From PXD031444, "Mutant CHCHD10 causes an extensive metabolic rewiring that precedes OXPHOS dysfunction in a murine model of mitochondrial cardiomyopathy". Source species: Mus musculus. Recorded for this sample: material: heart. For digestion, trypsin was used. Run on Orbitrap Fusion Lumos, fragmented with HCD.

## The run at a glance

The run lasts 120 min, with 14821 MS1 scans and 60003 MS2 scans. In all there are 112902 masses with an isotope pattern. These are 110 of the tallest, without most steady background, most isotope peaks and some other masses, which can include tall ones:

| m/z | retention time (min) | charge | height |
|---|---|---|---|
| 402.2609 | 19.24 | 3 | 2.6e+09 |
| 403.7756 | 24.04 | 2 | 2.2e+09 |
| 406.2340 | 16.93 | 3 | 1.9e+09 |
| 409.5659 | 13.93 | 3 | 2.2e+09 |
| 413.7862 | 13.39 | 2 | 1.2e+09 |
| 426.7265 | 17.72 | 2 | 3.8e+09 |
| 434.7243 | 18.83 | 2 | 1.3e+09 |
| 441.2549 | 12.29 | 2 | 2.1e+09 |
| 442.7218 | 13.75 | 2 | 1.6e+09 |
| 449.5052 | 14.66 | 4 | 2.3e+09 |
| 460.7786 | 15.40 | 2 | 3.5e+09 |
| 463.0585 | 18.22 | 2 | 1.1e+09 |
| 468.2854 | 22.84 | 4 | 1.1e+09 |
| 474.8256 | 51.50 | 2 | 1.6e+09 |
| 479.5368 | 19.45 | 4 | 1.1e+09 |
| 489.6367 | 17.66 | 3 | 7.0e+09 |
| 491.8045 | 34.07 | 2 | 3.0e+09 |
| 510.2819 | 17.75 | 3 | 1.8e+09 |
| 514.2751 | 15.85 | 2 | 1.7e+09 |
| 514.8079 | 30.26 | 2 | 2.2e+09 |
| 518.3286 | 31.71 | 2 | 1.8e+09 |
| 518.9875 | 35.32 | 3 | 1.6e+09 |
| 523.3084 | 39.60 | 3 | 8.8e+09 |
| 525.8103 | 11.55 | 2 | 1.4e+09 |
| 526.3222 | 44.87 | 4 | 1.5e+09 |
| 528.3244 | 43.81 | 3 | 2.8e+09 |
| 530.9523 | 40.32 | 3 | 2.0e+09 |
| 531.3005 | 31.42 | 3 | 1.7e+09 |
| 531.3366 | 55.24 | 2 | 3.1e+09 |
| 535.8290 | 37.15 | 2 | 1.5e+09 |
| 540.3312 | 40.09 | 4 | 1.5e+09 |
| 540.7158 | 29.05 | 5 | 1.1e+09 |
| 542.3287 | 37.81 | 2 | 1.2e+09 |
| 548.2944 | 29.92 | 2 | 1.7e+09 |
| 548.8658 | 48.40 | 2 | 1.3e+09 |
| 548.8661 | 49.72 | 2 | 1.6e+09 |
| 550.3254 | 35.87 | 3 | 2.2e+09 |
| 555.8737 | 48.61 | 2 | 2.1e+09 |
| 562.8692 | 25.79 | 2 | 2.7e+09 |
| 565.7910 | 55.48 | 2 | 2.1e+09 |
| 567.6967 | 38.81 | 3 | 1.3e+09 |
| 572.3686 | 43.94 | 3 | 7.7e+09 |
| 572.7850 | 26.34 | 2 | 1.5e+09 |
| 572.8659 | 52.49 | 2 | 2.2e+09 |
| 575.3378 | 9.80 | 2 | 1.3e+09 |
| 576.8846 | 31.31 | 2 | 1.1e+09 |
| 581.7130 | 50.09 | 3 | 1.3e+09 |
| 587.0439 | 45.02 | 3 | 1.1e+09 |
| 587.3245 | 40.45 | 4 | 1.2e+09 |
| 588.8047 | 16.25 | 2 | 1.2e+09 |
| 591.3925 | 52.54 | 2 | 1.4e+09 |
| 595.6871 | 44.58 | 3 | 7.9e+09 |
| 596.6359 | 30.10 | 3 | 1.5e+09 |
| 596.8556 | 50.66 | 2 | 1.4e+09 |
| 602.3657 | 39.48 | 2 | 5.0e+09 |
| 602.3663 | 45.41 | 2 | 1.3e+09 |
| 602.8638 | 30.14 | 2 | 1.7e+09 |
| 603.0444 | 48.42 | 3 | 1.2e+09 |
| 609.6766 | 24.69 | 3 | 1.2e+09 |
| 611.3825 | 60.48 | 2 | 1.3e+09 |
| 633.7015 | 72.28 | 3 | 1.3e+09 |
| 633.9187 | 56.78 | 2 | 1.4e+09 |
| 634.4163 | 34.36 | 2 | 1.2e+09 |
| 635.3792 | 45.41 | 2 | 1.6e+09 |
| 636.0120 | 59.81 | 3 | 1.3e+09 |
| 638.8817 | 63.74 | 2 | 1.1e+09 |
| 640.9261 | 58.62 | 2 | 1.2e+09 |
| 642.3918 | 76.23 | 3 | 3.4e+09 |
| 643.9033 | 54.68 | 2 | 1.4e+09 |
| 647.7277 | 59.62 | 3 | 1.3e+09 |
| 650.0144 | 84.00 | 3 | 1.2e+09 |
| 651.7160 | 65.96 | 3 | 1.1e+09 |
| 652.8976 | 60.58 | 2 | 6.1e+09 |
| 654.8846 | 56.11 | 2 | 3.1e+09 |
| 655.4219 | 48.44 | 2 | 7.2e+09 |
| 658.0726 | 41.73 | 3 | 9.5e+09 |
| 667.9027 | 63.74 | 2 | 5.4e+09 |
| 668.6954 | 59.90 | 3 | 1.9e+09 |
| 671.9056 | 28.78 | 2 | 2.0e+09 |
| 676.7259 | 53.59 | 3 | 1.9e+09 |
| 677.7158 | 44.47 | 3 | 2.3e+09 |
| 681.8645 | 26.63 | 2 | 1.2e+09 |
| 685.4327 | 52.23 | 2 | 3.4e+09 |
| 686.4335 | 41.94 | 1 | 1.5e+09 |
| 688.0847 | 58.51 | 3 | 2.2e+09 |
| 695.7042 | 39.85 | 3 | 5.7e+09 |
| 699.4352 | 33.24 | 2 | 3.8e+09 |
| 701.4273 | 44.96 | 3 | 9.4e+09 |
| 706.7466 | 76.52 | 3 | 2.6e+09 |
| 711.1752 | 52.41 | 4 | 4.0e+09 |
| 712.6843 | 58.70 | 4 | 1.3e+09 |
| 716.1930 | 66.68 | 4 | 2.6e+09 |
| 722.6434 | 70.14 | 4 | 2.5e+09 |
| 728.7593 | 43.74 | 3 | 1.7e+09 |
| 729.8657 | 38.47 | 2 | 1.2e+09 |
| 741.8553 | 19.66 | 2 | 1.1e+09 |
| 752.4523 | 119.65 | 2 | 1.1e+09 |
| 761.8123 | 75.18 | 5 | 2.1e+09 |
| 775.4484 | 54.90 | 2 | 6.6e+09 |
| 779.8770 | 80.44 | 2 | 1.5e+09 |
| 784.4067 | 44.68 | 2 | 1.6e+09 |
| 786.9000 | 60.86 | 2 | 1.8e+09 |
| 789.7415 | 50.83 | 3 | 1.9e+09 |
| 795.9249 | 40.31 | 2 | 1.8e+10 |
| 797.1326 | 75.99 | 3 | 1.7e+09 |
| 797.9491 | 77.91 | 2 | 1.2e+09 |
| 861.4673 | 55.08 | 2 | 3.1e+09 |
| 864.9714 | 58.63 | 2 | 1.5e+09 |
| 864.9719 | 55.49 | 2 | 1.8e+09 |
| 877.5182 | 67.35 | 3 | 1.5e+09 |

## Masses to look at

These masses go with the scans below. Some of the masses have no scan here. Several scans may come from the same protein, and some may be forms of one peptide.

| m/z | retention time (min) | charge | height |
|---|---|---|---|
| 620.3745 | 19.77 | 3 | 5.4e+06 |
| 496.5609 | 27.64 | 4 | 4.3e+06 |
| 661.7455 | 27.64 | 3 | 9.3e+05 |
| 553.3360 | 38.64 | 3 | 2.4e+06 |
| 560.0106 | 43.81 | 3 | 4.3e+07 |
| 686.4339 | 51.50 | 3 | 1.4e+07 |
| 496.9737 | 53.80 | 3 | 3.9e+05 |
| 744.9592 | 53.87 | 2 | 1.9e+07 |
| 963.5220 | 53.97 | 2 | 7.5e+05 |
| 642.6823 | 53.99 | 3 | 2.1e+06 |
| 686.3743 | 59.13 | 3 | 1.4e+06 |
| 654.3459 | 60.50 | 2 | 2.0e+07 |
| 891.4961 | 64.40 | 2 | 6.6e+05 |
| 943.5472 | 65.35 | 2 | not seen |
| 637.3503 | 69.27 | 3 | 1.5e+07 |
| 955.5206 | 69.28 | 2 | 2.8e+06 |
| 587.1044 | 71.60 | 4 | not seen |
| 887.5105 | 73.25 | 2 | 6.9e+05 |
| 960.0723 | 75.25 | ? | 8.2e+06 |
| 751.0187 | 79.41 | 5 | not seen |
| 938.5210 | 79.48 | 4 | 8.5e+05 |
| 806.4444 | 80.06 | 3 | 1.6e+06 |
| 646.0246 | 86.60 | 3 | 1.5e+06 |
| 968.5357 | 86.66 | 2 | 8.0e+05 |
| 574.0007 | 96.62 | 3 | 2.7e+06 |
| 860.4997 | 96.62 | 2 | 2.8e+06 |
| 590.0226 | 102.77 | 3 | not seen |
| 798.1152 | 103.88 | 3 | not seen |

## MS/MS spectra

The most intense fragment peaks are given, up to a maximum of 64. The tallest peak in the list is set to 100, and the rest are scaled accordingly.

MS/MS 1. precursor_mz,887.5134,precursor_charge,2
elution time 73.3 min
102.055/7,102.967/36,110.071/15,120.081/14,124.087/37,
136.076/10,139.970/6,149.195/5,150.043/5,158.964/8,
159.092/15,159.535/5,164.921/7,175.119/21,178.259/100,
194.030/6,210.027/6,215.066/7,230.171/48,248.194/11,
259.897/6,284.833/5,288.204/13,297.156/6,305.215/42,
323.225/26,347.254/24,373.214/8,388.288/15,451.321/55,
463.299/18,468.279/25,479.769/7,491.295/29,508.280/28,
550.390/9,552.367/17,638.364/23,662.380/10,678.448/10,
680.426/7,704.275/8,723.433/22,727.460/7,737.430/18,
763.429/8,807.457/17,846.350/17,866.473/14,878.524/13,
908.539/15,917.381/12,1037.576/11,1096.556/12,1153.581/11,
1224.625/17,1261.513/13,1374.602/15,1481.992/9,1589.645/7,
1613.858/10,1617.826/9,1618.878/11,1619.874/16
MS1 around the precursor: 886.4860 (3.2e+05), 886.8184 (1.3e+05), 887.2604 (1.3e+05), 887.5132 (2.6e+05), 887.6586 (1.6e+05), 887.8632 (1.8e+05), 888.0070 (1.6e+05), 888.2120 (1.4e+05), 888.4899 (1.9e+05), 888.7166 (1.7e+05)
Ions assigned: 451.321 y1 | 305.215 intact tag | 491.295 b1 | 638.364 b2 | 463.299 a1 | 737.430 b3 | 1224.625 b8 | 159.092 immonium W | 908.539 y6 | 120.081 immonium F | 866.473 b4 | 1096.556 b6 | 1037.576 y7 | 1153.581 b7 | 678.448 y4 | 550.390 y2 | 102.055 immonium E
Hits:
* (+304.21)-WFVETEGAVK(+304.21) - strong, 90%
Source protein: Acetyl-CoA carboxylase 2 (Acacb, E9Q4Z2)

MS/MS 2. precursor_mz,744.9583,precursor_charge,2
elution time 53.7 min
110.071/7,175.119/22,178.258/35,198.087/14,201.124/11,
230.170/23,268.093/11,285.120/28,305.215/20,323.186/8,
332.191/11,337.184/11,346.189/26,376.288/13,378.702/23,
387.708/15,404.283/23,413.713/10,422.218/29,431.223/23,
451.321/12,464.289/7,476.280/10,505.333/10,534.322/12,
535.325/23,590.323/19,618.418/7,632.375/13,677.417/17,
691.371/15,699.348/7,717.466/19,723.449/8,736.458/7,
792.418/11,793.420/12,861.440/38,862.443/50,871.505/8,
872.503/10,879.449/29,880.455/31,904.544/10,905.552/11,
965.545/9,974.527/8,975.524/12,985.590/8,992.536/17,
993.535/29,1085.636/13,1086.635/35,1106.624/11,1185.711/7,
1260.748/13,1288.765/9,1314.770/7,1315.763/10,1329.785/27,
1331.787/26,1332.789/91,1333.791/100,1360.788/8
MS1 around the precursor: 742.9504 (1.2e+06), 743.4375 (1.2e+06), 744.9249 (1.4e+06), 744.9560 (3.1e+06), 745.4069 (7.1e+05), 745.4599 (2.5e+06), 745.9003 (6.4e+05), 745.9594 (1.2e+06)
Ions assigned: 404.283 b1 | 175.119 y1 | 305.215 intact tag | 1085.636 y10 | 376.288 a1 | 534.322 y10-H2O²⁺ | 905.552 b6 13C | 505.333 b2 | 904.544 b6 | 871.505 y8 | 618.418 b3
Hits:
* (+304.21)-VTLGTQPTVLR - strong, 90%
Source protein: DNA damage-binding protein 1 (Ddb1, Q3U1J4)

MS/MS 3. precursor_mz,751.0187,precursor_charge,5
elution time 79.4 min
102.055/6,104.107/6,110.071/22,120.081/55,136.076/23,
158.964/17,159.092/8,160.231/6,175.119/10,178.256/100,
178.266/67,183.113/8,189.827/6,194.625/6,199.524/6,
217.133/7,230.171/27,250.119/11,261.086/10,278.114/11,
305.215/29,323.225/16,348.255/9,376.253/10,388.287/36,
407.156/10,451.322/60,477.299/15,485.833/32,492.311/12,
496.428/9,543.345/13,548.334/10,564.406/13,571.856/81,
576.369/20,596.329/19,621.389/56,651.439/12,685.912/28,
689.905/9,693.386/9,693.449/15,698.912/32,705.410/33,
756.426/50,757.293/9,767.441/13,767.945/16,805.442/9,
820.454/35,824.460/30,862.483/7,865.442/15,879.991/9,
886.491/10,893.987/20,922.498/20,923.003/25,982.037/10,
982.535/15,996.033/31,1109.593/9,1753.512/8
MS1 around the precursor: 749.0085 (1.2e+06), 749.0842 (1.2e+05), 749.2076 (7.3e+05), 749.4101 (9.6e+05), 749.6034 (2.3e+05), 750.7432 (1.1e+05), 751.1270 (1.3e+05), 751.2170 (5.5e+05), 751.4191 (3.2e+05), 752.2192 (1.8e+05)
Ions assigned: 571.856 y5²⁺ | 451.322 y1 | 621.389 y6²⁺ | 120.081 immonium F | 756.426 b8²⁺ | 820.454 b9²⁺ | 705.410 b4 | 485.833 y3²⁺ | 698.912 b7²⁺ | 996.033 b12²⁺ | 824.460 y9²⁺ | 305.215 intact tag | 685.912 y7²⁺ | 923.003 b11²⁺ 13C | 136.076 immonium Y | 576.369 b3 | 922.498 b11²⁺ | 893.987 b10²⁺ | 767.945 y8²⁺ 13C | 865.442 b5 | 477.299 b2 | 767.441 y8²⁺ | 543.345 y4²⁺ | 250.119 internal-NY-CO | 278.114 internal-NY | 407.156 internal-NYE | 376.253 b1 | 548.334 internal-K(+304.21)D | 689.905 b7-H2O²⁺ | 348.255 a1 | 1109.593 b14²⁺ | 102.055 immonium E
Hits:
* (+304.21)-ATVEC(+57.02)VK(+304.21)DQFGFINYEVGDSK(+304.21)K(+304.21) - very strong, 99%
Source protein: Cold shock domain-containing protein E1 (Csde1, Q91W50)

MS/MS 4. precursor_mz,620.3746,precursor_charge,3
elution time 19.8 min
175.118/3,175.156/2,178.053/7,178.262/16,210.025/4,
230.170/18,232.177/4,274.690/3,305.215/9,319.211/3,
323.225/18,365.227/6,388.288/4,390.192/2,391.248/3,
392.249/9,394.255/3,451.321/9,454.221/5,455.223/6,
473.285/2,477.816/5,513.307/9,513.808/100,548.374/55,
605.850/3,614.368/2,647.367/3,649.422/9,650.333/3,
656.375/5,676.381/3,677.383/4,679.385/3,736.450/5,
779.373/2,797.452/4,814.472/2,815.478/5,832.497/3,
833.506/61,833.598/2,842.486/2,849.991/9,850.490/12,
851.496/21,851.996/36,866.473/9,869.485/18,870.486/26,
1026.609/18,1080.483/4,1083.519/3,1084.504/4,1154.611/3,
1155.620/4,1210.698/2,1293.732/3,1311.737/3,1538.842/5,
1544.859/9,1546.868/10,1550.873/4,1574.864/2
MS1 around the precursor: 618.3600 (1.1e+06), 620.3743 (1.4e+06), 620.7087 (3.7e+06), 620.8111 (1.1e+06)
Ions assigned: 513.808 b4²⁺ | 833.506 y5 | 548.374 y2 | 1026.609 b4 | 451.321 y1 | 392.249 b1 | 649.422 y3 | 305.215 intact tag | 656.375 b7²⁺ | 736.450 y4 | 605.850 b6²⁺ | 1311.737 b7 | 1293.732 b7-H2O | 274.690 y2²⁺ | 647.367 b7-H2O²⁺ | 614.368 prec-H2O³⁺ | 1210.698 b6
Hits:
* (+304.21)-SK(+304.21)SDPSTPK(+304.21) - very strong, 99%
Source protein: Ribosomal L1 domain-containing protein 1 (Rsl1d1, Q8BVY0)

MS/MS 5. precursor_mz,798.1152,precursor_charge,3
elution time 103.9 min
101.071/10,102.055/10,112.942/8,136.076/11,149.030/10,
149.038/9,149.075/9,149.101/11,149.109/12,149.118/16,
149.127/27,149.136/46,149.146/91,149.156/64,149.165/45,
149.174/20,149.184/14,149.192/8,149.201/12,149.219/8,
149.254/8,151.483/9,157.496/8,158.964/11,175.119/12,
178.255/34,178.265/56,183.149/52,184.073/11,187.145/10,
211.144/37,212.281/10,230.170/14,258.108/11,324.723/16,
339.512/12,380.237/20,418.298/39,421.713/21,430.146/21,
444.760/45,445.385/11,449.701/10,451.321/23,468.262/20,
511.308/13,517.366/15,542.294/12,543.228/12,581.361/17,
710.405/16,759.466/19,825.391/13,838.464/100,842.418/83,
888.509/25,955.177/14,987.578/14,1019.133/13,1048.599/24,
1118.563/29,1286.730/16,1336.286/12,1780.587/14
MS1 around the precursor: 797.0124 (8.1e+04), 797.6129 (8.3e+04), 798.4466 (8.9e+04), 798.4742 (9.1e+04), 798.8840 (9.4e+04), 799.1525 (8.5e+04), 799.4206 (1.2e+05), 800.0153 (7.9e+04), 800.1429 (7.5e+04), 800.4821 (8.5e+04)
Ions assigned: 838.464 b4 | 842.418 y7 | 418.298 b1 | 1118.563 y9 | 1048.599 b6 | 421.713 y7²⁺ | 581.361 b2 | 710.405 b3 | 825.391 y7-NH3 | 175.119 y1 | 136.076 immonium Y | 102.055 immonium E | 101.071 immonium Q
Hits:
* (+304.21)-LYEQPILIYIPPC(+57.02)AELR - very strong, 99%
Source protein: Acetyl-CoA carboxylase 2 (Acacb, E9Q4Z2)

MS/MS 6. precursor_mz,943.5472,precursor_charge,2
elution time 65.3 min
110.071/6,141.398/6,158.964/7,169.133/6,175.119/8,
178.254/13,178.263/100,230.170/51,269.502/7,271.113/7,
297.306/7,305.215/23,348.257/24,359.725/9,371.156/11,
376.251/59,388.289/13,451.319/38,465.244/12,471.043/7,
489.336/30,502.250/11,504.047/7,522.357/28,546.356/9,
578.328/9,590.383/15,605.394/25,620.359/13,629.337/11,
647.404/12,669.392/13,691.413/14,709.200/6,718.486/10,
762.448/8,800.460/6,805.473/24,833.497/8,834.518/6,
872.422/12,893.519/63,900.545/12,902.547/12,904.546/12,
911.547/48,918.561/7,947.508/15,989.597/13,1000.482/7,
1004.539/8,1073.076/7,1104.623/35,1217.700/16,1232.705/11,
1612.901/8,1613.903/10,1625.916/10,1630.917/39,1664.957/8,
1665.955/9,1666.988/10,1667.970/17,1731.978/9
Ions assigned: 376.251 b1 | 911.547 prec-CH4SO²⁺ | 451.319 y1 | 1104.623 b9 | 489.336 b2 | 522.357 y2 | 605.394 y3-CH4SO | 805.473 b6 | 348.257 a1 | 305.215 intact tag | 1217.700 b10 | 590.383 b3 | 989.597 b8 | 669.392 y3 | 647.404 b4 | 904.546 y6-CH4SO | 900.545 b7-H2O | 918.561 b7
Hits:
* (+304.21)-AITGASLADIM(+15.99)AK(+304.21) - very strong, 99%
Source protein: Large ribosomal subunit protein eL24 (Rpl24, Q8BP67)

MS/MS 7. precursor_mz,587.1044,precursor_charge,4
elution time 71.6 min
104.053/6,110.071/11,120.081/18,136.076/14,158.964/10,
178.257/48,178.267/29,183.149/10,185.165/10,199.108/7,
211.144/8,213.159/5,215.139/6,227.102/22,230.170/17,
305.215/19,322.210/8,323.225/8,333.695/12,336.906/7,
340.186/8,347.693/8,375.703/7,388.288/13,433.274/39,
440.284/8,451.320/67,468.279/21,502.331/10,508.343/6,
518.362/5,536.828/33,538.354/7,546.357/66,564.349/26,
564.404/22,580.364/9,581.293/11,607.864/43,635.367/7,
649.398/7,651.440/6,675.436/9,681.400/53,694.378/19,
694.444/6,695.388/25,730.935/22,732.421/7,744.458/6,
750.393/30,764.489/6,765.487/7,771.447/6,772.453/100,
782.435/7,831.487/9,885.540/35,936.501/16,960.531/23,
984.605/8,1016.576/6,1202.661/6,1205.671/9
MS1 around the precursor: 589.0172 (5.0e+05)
Ions assigned: 772.453 b4 | 451.320 y1 | 546.357 b2 | 681.400 y6²⁺ | 607.864 y5²⁺ | 433.274 b1 | 885.540 b5 | 564.349 y4²⁺ | 695.388 y3 | 730.935 y7²⁺ | 227.102 internal-PE | 305.215 intact tag | 120.081 immonium F | 185.165 internal-IV-CO | 183.149 internal-LP-CO | 580.364 y2 | 984.605 b6 | 211.144 internal-LP | 340.186 internal-LPE | 782.435 internal-FSK(+304.21)D | 635.367 internal-SK(+304.21)D | 199.108 internal-PE-CO | 744.458 a4 | 213.159 internal-IV | 518.362 a2
Hits:
* (+304.21)-QLPEIVFSK(+304.21)DEK(+304.21) - very strong, 99%
Source protein: Protein GPR107 (Gpr107, Q8BUV8)

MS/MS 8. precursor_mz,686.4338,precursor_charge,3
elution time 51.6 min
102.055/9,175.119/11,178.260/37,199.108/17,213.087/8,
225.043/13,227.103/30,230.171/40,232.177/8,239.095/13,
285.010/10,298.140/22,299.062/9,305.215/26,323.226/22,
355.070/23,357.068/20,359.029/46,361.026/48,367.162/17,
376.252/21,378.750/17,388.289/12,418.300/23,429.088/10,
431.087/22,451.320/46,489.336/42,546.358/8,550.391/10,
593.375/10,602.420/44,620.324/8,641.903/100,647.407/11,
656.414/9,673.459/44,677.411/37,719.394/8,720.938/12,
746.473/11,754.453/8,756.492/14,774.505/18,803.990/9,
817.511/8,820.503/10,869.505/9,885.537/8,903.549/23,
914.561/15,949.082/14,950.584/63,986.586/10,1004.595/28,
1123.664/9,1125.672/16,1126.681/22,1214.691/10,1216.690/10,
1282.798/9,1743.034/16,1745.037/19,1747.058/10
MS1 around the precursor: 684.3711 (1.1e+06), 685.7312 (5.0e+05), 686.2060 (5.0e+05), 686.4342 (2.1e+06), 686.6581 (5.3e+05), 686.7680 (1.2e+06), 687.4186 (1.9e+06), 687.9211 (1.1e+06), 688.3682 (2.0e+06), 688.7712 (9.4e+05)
Ions assigned: 451.320 y1 | 305.215 intact tag | 418.300 b1 | 746.473 b4 | 647.407 b3 | 550.391 y2 | 820.503 y9²⁺ | 102.055 immonium E | 656.414 y6²⁺ | 803.990 b9²⁺ | 817.511 b5 | 754.453 b8²⁺ | 546.358 b2
Hits:
* (+304.21)-LQTVAEK(+304.21)EVK(+304.21) - strong, 90%
Source protein: DNA damage-binding protein 1 (Ddb1, Q3U1J4)

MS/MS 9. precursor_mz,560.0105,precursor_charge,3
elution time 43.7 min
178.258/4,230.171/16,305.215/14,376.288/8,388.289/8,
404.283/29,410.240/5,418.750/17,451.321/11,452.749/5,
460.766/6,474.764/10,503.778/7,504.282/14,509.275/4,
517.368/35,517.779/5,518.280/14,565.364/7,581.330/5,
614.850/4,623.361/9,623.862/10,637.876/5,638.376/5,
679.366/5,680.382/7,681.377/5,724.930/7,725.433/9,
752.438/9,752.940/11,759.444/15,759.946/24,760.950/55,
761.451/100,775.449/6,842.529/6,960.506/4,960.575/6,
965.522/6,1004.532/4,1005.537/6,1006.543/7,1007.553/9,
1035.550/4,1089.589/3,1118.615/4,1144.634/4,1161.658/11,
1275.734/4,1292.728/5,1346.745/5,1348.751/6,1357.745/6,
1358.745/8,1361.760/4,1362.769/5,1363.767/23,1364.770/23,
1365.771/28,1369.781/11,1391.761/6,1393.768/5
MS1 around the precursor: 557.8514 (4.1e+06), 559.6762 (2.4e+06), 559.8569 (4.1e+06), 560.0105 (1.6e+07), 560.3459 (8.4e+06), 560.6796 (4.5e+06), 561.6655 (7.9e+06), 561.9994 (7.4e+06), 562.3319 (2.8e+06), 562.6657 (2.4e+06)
Ions assigned: 517.368 b2 | 404.283 b1 | 418.750 y4²⁺ | 305.215 intact tag | 1161.658 y7 | 451.321 y1 | 376.288 a1 | 565.364 y2 | 842.529 b5 | 581.330 y7²⁺ | 638.376 y8²⁺ 13C | 637.876 y8²⁺ | 410.240 y4-NH3²⁺ | 1144.634 y7-NH3
Hits:
* (+304.21)-VIPLDRDNK(+304.21) - very strong, 99%
Source protein: DNA damage-binding protein 1 (Ddb1, Q3U1J4)

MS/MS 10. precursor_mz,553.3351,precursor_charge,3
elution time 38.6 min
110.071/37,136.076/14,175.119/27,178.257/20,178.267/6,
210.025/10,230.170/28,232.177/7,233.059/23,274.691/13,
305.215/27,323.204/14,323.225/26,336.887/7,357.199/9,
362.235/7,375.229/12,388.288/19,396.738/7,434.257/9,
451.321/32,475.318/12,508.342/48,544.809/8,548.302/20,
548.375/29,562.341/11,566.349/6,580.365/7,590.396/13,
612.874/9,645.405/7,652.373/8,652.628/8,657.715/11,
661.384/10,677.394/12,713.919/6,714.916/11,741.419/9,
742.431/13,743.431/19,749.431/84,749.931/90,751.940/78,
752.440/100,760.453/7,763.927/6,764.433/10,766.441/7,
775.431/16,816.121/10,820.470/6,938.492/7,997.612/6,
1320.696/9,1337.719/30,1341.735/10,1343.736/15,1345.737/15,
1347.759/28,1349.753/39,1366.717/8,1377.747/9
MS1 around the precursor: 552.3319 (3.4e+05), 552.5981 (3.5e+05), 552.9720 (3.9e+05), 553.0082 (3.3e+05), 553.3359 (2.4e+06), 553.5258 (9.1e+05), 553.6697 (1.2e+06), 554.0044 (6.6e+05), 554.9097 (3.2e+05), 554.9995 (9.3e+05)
Ions assigned: 175.119 y1 | 305.215 intact tag | 548.302 b2 | 775.431 b4 | 136.076 immonium Y | 590.396 y2-NH3 | 661.384 b3 | 434.257 b1 | 612.874 y7²⁺ | 938.492 b5 | 997.612 y5
Hits:
* (+304.21)-ENINYLK(+304.21)R - strong, 90%
Source protein: Acetyl-CoA carboxylase 2 (Acacb, E9Q4Z2)

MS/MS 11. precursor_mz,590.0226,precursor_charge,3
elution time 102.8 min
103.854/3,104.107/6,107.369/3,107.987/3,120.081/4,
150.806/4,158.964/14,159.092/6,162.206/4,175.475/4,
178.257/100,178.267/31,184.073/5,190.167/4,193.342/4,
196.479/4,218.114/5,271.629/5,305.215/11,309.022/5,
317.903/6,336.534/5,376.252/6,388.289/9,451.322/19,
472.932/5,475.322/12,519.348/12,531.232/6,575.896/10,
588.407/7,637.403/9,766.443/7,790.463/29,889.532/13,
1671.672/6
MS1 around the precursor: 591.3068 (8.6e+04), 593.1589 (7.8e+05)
Ions assigned: 790.463 b5 | 451.322 y1 | 889.532 b6 | 475.322 b2 | 305.215 intact tag | 637.403 y2 | 766.443 y3 | 588.407 b3 | 159.092 immonium W
Hits:
* (+304.21)-GIISDVLEWK(+304.21) - very strong, 99%
Source protein: Acetyl-CoA carboxylase 2 (Acacb, E9Q4Z2)

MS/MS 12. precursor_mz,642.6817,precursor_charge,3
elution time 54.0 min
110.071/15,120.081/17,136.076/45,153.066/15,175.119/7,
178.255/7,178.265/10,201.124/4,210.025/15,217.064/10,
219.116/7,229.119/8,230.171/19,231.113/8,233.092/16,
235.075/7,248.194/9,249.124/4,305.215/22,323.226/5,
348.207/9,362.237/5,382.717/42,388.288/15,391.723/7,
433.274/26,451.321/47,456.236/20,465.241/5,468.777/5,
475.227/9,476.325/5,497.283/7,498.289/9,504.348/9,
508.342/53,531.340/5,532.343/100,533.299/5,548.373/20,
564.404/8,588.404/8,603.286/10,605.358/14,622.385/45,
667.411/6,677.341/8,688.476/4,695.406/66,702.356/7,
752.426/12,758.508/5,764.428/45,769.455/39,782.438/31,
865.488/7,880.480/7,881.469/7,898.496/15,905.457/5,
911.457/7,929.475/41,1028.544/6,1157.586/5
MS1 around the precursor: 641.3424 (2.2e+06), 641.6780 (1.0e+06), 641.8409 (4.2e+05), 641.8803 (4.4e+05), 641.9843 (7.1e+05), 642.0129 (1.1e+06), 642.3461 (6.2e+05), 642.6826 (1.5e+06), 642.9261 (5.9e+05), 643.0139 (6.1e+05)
Ions assigned: 532.343 b3 | 695.406 b4 | 508.342 y2 | 451.321 y1 | 136.076 immonium Y | 764.428 b5-H2O | 622.385 y3 | 929.475 b6 | 769.455 y4 | 782.438 b5 | 433.274 b2 | 305.215 intact tag | 120.081 immonium F | 898.496 y5 | 605.358 y3-NH3 | 752.426 y4-NH3 | 217.064 internal-SM(+15.99)-H2O | 504.348 a3 | 229.119 internal-VE | 911.457 b6-H2O | 881.469 y5-NH3 | 235.075 internal-SM(+15.99) | 880.480 y5-H2O | 1028.544 b7 | 667.411 a4 | 362.237 b1 | 1157.586 b8 | 201.124 internal-VE-CO
Hits:
* (+304.21)-GAVYSM(+15.99)VEFNGK(+304.21) - very strong, 99%
Source protein: DNA damage-binding protein 1 (Ddb1, Q3U1J4)

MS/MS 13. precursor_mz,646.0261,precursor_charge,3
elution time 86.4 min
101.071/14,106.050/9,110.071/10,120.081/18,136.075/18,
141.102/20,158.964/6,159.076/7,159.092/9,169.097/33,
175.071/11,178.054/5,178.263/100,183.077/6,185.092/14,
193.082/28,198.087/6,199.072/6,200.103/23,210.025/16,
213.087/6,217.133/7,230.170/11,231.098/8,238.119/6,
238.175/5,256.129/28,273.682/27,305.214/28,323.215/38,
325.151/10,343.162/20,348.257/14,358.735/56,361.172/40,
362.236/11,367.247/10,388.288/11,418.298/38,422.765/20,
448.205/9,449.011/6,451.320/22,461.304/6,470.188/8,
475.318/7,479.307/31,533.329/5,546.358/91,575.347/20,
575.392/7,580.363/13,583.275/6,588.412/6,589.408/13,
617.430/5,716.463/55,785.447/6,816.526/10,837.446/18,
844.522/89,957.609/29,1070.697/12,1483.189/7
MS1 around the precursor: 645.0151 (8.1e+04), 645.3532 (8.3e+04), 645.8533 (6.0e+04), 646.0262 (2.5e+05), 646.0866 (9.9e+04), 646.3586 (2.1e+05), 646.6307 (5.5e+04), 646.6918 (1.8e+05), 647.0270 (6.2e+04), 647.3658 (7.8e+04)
Ions assigned: 546.358 b2 | 844.522 b5 | 716.463 b4 | 361.172 y4 | 418.298 b1 | 957.609 b6 | 305.214 intact tag | 256.129 internal-SPA | 193.082 y2 | 343.162 y4-H2O | 101.071 immonium Q | 1070.697 b7 | 175.071 y2-H2O | 816.526 a5 | 106.050 y1 | 448.205 y5 | 238.119 internal-SPA-H2O | 617.430 a3
Hits:
* (+304.21)-IQVAQLLSTTESPASS - very strong, 99%
Source protein: Acetyl-CoA carboxylase 2 (Acacb, E9Q4Z2)

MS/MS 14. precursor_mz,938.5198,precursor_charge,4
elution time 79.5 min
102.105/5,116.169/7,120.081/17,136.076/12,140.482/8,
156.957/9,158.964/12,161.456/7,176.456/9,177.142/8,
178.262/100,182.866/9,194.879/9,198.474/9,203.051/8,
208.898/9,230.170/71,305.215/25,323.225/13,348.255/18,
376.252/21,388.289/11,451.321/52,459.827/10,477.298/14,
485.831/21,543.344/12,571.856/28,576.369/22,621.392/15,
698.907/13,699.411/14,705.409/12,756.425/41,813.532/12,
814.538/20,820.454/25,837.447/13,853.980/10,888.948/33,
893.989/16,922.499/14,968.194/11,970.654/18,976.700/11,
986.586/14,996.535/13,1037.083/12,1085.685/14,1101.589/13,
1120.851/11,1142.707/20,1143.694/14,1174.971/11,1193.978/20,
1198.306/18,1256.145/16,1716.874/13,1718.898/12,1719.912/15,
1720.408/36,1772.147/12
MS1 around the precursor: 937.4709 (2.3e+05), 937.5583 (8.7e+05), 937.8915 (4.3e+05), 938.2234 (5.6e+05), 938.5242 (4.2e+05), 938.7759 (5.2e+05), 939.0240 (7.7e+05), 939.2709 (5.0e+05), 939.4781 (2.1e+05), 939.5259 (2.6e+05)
Same neutral mass as scan 3, in a different charge state and at about the same time. Shared peaks include that scan's b9²⁺, b10²⁺, b11²⁺, y1, y3²⁺, y4²⁺, y5²⁺ and y6²⁺.
Ions assigned: 451.321 y1 | 756.425 b8²⁺ | 571.856 y5²⁺ | 305.215 intact tag | 820.454 b9²⁺ | 576.369 b3 | 485.831 y3²⁺ | 376.252 b1 | 1142.707 y5 | 348.255 a1 | 970.654 y3 | 120.081 immonium F | 893.989 b10²⁺ | 621.392 y6²⁺ | 699.411 b7²⁺ 13C | 477.298 b2 | 922.499 b11²⁺ | 1085.685 y4 | 698.907 b7²⁺ | 543.344 y4²⁺ | 705.409 b4 | 136.076 immonium Y
Hits:
* (+304.21)-ATVEC(+57.02)VK(+304.21)DQFGFINYEVGDSK(+304.21)K(+304.21) - very strong, 99%
Source protein: Cold shock domain-containing protein E1 (Csde1, Q91W50)

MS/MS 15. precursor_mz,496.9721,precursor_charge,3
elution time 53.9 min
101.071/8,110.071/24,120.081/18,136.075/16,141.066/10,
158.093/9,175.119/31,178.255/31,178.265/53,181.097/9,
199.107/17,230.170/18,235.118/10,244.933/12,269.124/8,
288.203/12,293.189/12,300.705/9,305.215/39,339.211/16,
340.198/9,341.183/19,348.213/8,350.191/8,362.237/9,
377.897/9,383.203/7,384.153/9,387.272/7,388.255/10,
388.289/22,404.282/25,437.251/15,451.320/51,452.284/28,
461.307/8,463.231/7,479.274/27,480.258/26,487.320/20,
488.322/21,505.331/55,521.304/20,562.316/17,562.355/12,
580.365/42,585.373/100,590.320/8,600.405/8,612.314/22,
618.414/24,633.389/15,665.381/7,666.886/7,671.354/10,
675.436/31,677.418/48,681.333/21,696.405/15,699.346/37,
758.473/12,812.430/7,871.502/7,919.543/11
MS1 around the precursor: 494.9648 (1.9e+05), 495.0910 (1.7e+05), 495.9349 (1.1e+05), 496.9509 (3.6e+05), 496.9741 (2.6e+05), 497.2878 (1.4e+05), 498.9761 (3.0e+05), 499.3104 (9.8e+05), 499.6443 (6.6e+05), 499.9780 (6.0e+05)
Same neutral mass as scan 2, in a different charge state and at about the same time. Recurring here: scan 2's b1, b2, b3, y1 and y8.
Ions assigned: 585.373 y5 | 505.331 b2 | 305.215 intact tag | 675.436 b4 | 175.119 y1 | 404.282 b1 | 618.414 b3 | 488.322 y4 | 487.320 b2-H2O | 696.405 y6-NH3 | 758.473 b5-H2O | 288.203 y2 | 293.189 y5²⁺ | 158.093 y1-NH3 | 600.405 b3-H2O | 101.071 immonium Q | 348.213 y6-H2O²⁺ | 387.272 y3 | 871.502 y8
Hits:
* (+304.21)-VTLGTQPTVLR - strong, 90%
Source protein: DNA damage-binding protein 1 (Ddb1, Q3U1J4)

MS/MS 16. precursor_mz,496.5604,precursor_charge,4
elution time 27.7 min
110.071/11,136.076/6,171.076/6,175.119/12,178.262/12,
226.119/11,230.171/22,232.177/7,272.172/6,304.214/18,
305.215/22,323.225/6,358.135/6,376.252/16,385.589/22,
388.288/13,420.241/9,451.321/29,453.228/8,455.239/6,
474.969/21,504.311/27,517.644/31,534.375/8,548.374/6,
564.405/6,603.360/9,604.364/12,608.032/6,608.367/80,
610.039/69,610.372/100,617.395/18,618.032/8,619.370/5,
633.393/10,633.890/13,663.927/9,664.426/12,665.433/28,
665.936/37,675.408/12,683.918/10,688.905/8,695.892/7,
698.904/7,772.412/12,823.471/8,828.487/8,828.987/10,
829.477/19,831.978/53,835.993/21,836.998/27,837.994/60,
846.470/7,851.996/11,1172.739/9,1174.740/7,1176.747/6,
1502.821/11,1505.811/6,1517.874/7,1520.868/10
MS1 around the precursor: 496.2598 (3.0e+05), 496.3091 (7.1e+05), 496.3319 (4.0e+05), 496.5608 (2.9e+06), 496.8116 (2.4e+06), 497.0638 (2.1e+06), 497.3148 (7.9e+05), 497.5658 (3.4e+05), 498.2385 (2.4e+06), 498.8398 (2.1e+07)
Ions assigned: 451.321 y1 | 504.311 b2 | 305.215 intact tag | 385.589 y4³⁺ | 829.477 b5 | 617.395 b3 | 304.214 y2²⁺ | 376.252 b1 | 675.408 y6-NH3²⁺ | 683.918 y6²⁺ | 688.905 b7²⁺
Hits:
* (+304.21)-AQLPDK(+304.21)DRK(+304.21) - very strong, 99%
Source protein: Acetyl-CoA carboxylase 2 (Acacb, E9Q4Z2)

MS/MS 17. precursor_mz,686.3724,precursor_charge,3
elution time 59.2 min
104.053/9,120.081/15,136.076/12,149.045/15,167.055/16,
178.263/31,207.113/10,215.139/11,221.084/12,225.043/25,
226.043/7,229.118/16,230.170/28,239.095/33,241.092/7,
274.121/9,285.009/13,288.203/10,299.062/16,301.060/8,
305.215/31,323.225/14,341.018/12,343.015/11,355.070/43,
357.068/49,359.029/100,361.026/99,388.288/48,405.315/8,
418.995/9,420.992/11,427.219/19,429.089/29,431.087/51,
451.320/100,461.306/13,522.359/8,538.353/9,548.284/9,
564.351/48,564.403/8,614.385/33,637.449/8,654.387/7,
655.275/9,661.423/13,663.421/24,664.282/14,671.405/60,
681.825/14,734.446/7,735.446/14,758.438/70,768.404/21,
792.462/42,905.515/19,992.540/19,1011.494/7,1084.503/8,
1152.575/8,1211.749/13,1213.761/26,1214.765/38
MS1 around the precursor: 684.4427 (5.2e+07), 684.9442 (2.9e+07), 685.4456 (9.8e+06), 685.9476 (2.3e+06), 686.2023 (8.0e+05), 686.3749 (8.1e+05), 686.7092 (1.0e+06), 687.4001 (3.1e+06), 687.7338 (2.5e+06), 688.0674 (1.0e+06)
Ions assigned: 451.320 y1 | 758.438 y4 | 671.405 y3 | 564.351 b2 | 792.462 b4 | 614.385 y2 | 305.215 intact tag | 663.421 b3 | 905.515 y5 | 992.540 y6 | 120.081 immonium F | 661.423 internal-K(+304.21)VE | 136.076 immonium Y | 104.053 immonium M | 1152.575 y7
Hits:
* MK(+304.21)VELC(+57.02)SFSGYK(+304.21) - very strong, 99%
Source protein: Large ribosomal subunit protein eL24 (Rpl24, Q8BP67)

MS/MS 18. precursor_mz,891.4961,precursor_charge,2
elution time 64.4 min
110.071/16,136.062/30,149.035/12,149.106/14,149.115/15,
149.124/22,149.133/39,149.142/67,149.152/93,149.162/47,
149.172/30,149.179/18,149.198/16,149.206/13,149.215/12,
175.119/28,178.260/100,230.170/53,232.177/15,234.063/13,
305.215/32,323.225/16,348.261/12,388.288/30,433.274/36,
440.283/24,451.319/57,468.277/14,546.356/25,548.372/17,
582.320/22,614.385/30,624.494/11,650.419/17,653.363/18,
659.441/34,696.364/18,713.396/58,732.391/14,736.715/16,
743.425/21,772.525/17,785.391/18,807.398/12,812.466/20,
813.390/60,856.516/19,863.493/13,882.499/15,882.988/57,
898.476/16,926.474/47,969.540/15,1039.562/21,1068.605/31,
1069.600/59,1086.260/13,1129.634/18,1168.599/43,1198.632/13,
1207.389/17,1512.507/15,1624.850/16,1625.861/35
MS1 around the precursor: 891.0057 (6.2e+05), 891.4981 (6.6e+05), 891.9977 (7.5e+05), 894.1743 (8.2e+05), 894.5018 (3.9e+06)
Ions assigned: 813.390 b4 | 882.988 prec-NH3²⁺ | 451.319 y1 | 926.474 b5 | 1168.599 b7 | 305.215 intact tag | 614.385 y2 | 440.283 a1 | 582.320 b2 | 743.425 y3 | 1039.562 b6 | 856.516 y4 | 785.391 a4 | 1129.634 y6 | 653.363 b3 | 898.476 a5 | 882.499 prec-H2O²⁺ | 468.277 b1
Hits:
* (+304.21)-YNAC(+57.02)ILEYK(+304.21) - very strong, 99%
Source protein: DNA damage-binding protein 1 (Ddb1, Q3U1J4)

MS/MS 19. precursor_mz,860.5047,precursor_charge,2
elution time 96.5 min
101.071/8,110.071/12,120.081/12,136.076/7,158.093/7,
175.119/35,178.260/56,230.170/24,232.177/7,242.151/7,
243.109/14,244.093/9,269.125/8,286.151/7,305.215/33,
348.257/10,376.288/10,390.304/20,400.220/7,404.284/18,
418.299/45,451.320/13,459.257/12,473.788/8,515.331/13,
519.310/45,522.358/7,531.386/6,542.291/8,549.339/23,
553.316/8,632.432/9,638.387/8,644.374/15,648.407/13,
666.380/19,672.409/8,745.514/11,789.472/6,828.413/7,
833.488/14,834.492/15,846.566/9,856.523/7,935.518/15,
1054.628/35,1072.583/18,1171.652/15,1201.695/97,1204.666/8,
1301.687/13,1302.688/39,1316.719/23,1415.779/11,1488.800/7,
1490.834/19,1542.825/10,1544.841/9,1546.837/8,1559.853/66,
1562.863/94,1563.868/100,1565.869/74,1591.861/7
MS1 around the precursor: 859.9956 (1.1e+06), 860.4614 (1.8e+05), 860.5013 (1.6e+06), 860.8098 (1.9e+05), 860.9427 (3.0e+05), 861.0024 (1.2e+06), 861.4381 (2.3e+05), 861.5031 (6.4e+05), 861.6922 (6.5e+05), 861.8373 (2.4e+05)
Ions assigned: 1201.695 y11 | 519.310 b2 | 175.119 y1 | 1054.628 y10 | 305.215 intact tag | 1316.719 y12 | 666.380 b3 | 404.284 b1 | 935.518 b6 | 120.081 immonium F | 376.288 a1 | 638.387 a3 | 672.409 y6 | 158.093 y1-NH3 | 242.151 internal-AIG | 856.523 y8 | 286.151 y2-H2O | 400.220 y3-NH3
Hits:
* (+304.21)-VDFPTAIGVVLER - very strong, 99%
Source protein: Actin-like protein 6A (Actl6a, Q9Z2N8)

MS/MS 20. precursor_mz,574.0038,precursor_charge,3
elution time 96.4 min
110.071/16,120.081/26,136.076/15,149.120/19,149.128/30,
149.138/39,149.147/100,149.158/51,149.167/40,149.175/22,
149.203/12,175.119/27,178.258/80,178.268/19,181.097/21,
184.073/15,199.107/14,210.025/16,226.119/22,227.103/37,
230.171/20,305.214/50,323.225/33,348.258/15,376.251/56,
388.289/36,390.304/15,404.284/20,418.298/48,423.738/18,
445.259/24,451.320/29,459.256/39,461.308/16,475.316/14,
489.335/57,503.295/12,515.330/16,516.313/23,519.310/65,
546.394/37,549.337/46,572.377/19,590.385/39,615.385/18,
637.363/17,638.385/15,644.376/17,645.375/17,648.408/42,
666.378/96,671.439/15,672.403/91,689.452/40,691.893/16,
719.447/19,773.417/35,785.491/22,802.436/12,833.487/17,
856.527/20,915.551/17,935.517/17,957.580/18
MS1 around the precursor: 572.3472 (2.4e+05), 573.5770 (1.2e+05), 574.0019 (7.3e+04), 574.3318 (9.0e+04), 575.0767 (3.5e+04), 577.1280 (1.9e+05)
Same neutral mass as scan 19, at another charge and at about the same time. Recurring here: scan 19's b1, b2, b3, b6, y1, y6 and y8.
Ions assigned: 666.378 b3 | 672.403 y6 | 519.310 b2 | 305.214 intact tag | 175.119 y1 | 120.081 immonium F | 516.313 y4 | 785.491 y7 | 404.284 b1 | 856.527 y8 | 615.385 y5 | 957.580 y9 | 935.517 b6 | 638.385 a3
Hits:
* (+304.21)-VDFPTAIGVVLER - very strong, 99%
Source protein: Actin-like protein 6A (Actl6a, Q9Z2N8)

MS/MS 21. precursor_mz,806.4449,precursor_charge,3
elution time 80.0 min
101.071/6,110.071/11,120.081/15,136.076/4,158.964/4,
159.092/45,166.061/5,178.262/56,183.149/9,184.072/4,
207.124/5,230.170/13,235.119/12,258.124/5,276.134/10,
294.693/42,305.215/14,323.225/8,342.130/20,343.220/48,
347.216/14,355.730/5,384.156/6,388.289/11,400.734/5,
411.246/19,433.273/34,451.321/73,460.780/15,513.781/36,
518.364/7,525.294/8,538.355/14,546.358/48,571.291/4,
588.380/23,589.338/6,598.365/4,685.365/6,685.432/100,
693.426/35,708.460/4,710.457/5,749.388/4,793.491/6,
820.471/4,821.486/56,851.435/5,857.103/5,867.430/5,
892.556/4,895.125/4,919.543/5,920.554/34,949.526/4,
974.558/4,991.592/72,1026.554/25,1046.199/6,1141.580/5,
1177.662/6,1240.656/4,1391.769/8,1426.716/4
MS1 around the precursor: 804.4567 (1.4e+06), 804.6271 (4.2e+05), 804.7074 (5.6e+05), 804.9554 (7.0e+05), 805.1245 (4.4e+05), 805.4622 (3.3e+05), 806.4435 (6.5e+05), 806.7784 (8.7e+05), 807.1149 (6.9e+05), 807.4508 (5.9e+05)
Ions assigned: 685.432 y3 | 451.321 y1 | 991.592 b6 | 821.486 b4 | 343.220 y3²⁺ | 546.358 b2 | 159.092 immonium W | 294.693 y2²⁺ | 513.781 y6²⁺ | 693.426 b3 | 920.554 b5 | 433.273 b1 | 1026.554 y6 | 588.380 y2 | 342.130 internal-DPE | 120.081 immonium F | 305.215 intact tag | 235.119 internal-PH | 110.071 immonium H | 276.134 internal-FQ | 1391.769 b9 | 518.364 a2 | 101.071 immonium Q | 793.491 a4 | 1177.662 b7 | 1141.580 y7 | 207.124 internal-PH-CO | 258.124 internal-AW | 400.734 y4²⁺ | 974.558 b6-NH3 | 571.291 y7²⁺ | 1240.656 y8 | 749.388 y10²⁺ | 892.556 a5
Hits:
* (+304.21)-QIFQVAWVDPEDPHK(+304.21) - very strong, 99%
Source protein: Acetyl-CoA carboxylase 2 (Acacb, E9Q4Z2)

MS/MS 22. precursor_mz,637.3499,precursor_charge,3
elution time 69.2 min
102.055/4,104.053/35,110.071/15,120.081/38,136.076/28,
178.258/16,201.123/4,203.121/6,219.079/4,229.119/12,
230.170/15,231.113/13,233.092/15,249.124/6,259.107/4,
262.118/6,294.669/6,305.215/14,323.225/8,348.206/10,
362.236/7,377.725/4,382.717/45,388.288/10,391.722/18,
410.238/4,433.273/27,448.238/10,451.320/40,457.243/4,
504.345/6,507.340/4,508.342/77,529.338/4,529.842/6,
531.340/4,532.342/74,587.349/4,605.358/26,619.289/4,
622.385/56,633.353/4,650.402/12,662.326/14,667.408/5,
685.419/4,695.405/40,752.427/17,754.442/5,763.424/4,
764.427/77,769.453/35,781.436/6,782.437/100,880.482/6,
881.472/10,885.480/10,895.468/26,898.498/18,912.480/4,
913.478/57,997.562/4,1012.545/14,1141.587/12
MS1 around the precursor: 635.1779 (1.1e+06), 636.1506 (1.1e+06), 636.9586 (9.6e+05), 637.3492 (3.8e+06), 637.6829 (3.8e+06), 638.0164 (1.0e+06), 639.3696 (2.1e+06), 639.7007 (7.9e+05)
Against scan 12, this peptide measures about 16.00 Da lighter. Shared peaks include that scan's b3, b4, b5, y1, y2, y3, y4 and y5. Moved by the same mass: scan 12's b6 to 913.478, b7 to 1012.545, b8 to 1141.587.
Ions assigned: 782.437 b5 | 764.427 b5-H2O | 508.342 y2 | 532.342 b3 | 913.478 b6 | 622.385 y3 | 695.405 b4 | 451.320 y1 | 120.081 immonium F | 769.453 y4 | 104.053 immonium M | 136.076 immonium Y | 433.273 b2 | 895.468 b6-H2O | 605.358 y3-NH3 | 898.498 y5 | 752.427 y4-NH3 | 305.215 intact tag | 1012.545 b7 | 1141.587 b8 | 229.119 internal-VE | 881.472 y5-NH3 | 885.480 a6 | 362.236 b1 | 880.482 y5-H2O | 504.345 a3 | 262.118 internal-FN | 667.408 a4 | 754.442 a5 | 201.123 internal-VE-CO | 997.562 y6 | 102.055 immonium E | 219.079 internal-SM
Hits:
* (+304.21)-GAVYSMVEFNGK(+304.21) - very strong, 99%
Source protein: DNA damage-binding protein 1 (Ddb1, Q3U1J4)

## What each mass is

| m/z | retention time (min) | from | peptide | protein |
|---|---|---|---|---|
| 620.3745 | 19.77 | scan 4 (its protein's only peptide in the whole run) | (+304.21)-SK(+304.21)SDPSTPK(+304.21) | Rsl1d1 (rests on one peptide) |
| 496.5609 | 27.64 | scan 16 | (+304.21)-AQLPDK(+304.21)DRK(+304.21) | Acacb |
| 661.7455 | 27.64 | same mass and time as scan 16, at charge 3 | (+304.21)-AQLPDK(+304.21)DRK(+304.21) | Acacb |
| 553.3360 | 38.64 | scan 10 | (+304.21)-ENINYLK(+304.21)R | Acacb |
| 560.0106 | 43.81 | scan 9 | (+304.21)-VIPLDRDNK(+304.21) | Ddb1 |
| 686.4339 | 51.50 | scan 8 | (+304.21)-LQTVAEK(+304.21)EVK(+304.21) | Ddb1 |
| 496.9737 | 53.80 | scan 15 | (+304.21)-VTLGTQPTVLR | Ddb1 |
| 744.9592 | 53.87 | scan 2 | (+304.21)-VTLGTQPTVLR | Ddb1 |
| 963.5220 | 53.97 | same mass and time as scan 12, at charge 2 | (+304.21)-GAVYSM(+15.99)VEFNGK(+304.21) | Ddb1 |
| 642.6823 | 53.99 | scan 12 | (+304.21)-GAVYSM(+15.99)VEFNGK(+304.21) | Ddb1 |
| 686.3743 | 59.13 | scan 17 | MK(+304.21)VELC(+57.02)SFSGYK(+304.21) | Rpl24 |
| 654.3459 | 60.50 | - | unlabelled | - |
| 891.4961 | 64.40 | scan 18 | (+304.21)-YNAC(+57.02)ILEYK(+304.21) | Ddb1 |
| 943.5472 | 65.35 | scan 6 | (+304.21)-AITGASLADIM(+15.99)AK(+304.21) | Rpl24 |
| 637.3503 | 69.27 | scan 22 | (+304.21)-GAVYSMVEFNGK(+304.21) | Ddb1 |
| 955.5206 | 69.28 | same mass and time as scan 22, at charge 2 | (+304.21)-GAVYSMVEFNGK(+304.21) | Ddb1 |
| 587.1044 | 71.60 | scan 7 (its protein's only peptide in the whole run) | (+304.21)-QLPEIVFSK(+304.21)DEK(+304.21) | Gpr107 (rests on one peptide) |
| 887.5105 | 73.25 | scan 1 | (+304.21)-WFVETEGAVK(+304.21) | Acacb |
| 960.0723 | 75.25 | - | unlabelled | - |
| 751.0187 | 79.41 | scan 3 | (+304.21)-ATVEC(+57.02)VK(+304.21)DQFGFINYEVGDSK(+304.21)K(+304.21) | Csde1 |
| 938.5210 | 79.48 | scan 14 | (+304.21)-ATVEC(+57.02)VK(+304.21)DQFGFINYEVGDSK(+304.21)K(+304.21) | Csde1 |
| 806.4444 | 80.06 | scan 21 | (+304.21)-QIFQVAWVDPEDPHK(+304.21) | Acacb |
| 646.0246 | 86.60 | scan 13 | (+304.21)-IQVAQLLSTTESPASS | Acacb |
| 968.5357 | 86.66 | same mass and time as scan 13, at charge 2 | (+304.21)-IQVAQLLSTTESPASS | Acacb |
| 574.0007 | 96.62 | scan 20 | (+304.21)-VDFPTAIGVVLER | Actl6a |
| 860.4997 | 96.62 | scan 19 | (+304.21)-VDFPTAIGVVLER | Actl6a |
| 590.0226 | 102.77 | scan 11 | (+304.21)-GIISDVLEWK(+304.21) | Acacb |
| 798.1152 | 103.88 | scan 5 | (+304.21)-LYEQPILIYIPPC(+57.02)AELR | Acacb |

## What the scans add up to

- Scans 1, 5, 10, 11, 13, 16 and 21: 7 peptides of Acetyl-CoA carboxylase 2 (Acacb, E9Q4Z2). These scans cover residues 1833-1847, 2174-2190, 2255-2263, 2301-2310, 2352-2361, 2391-2398 and 2433-2448 of its 2448 residues.
- Scans 2, 8, 9, 12, 15, 18 and 22: 5 peptides of DNA damage-binding protein 1 (Ddb1, Q3U1J4). These scans cover residues 84-92, 142-150, 629-639 and 858-879 of its 1140 residues.
- Scans 6 and 17: 2 peptides of Large ribosomal subunit protein eL24 (Rpl24, Q8BP67). These scans cover residues 1-12 and 81-93 of its 157 residues.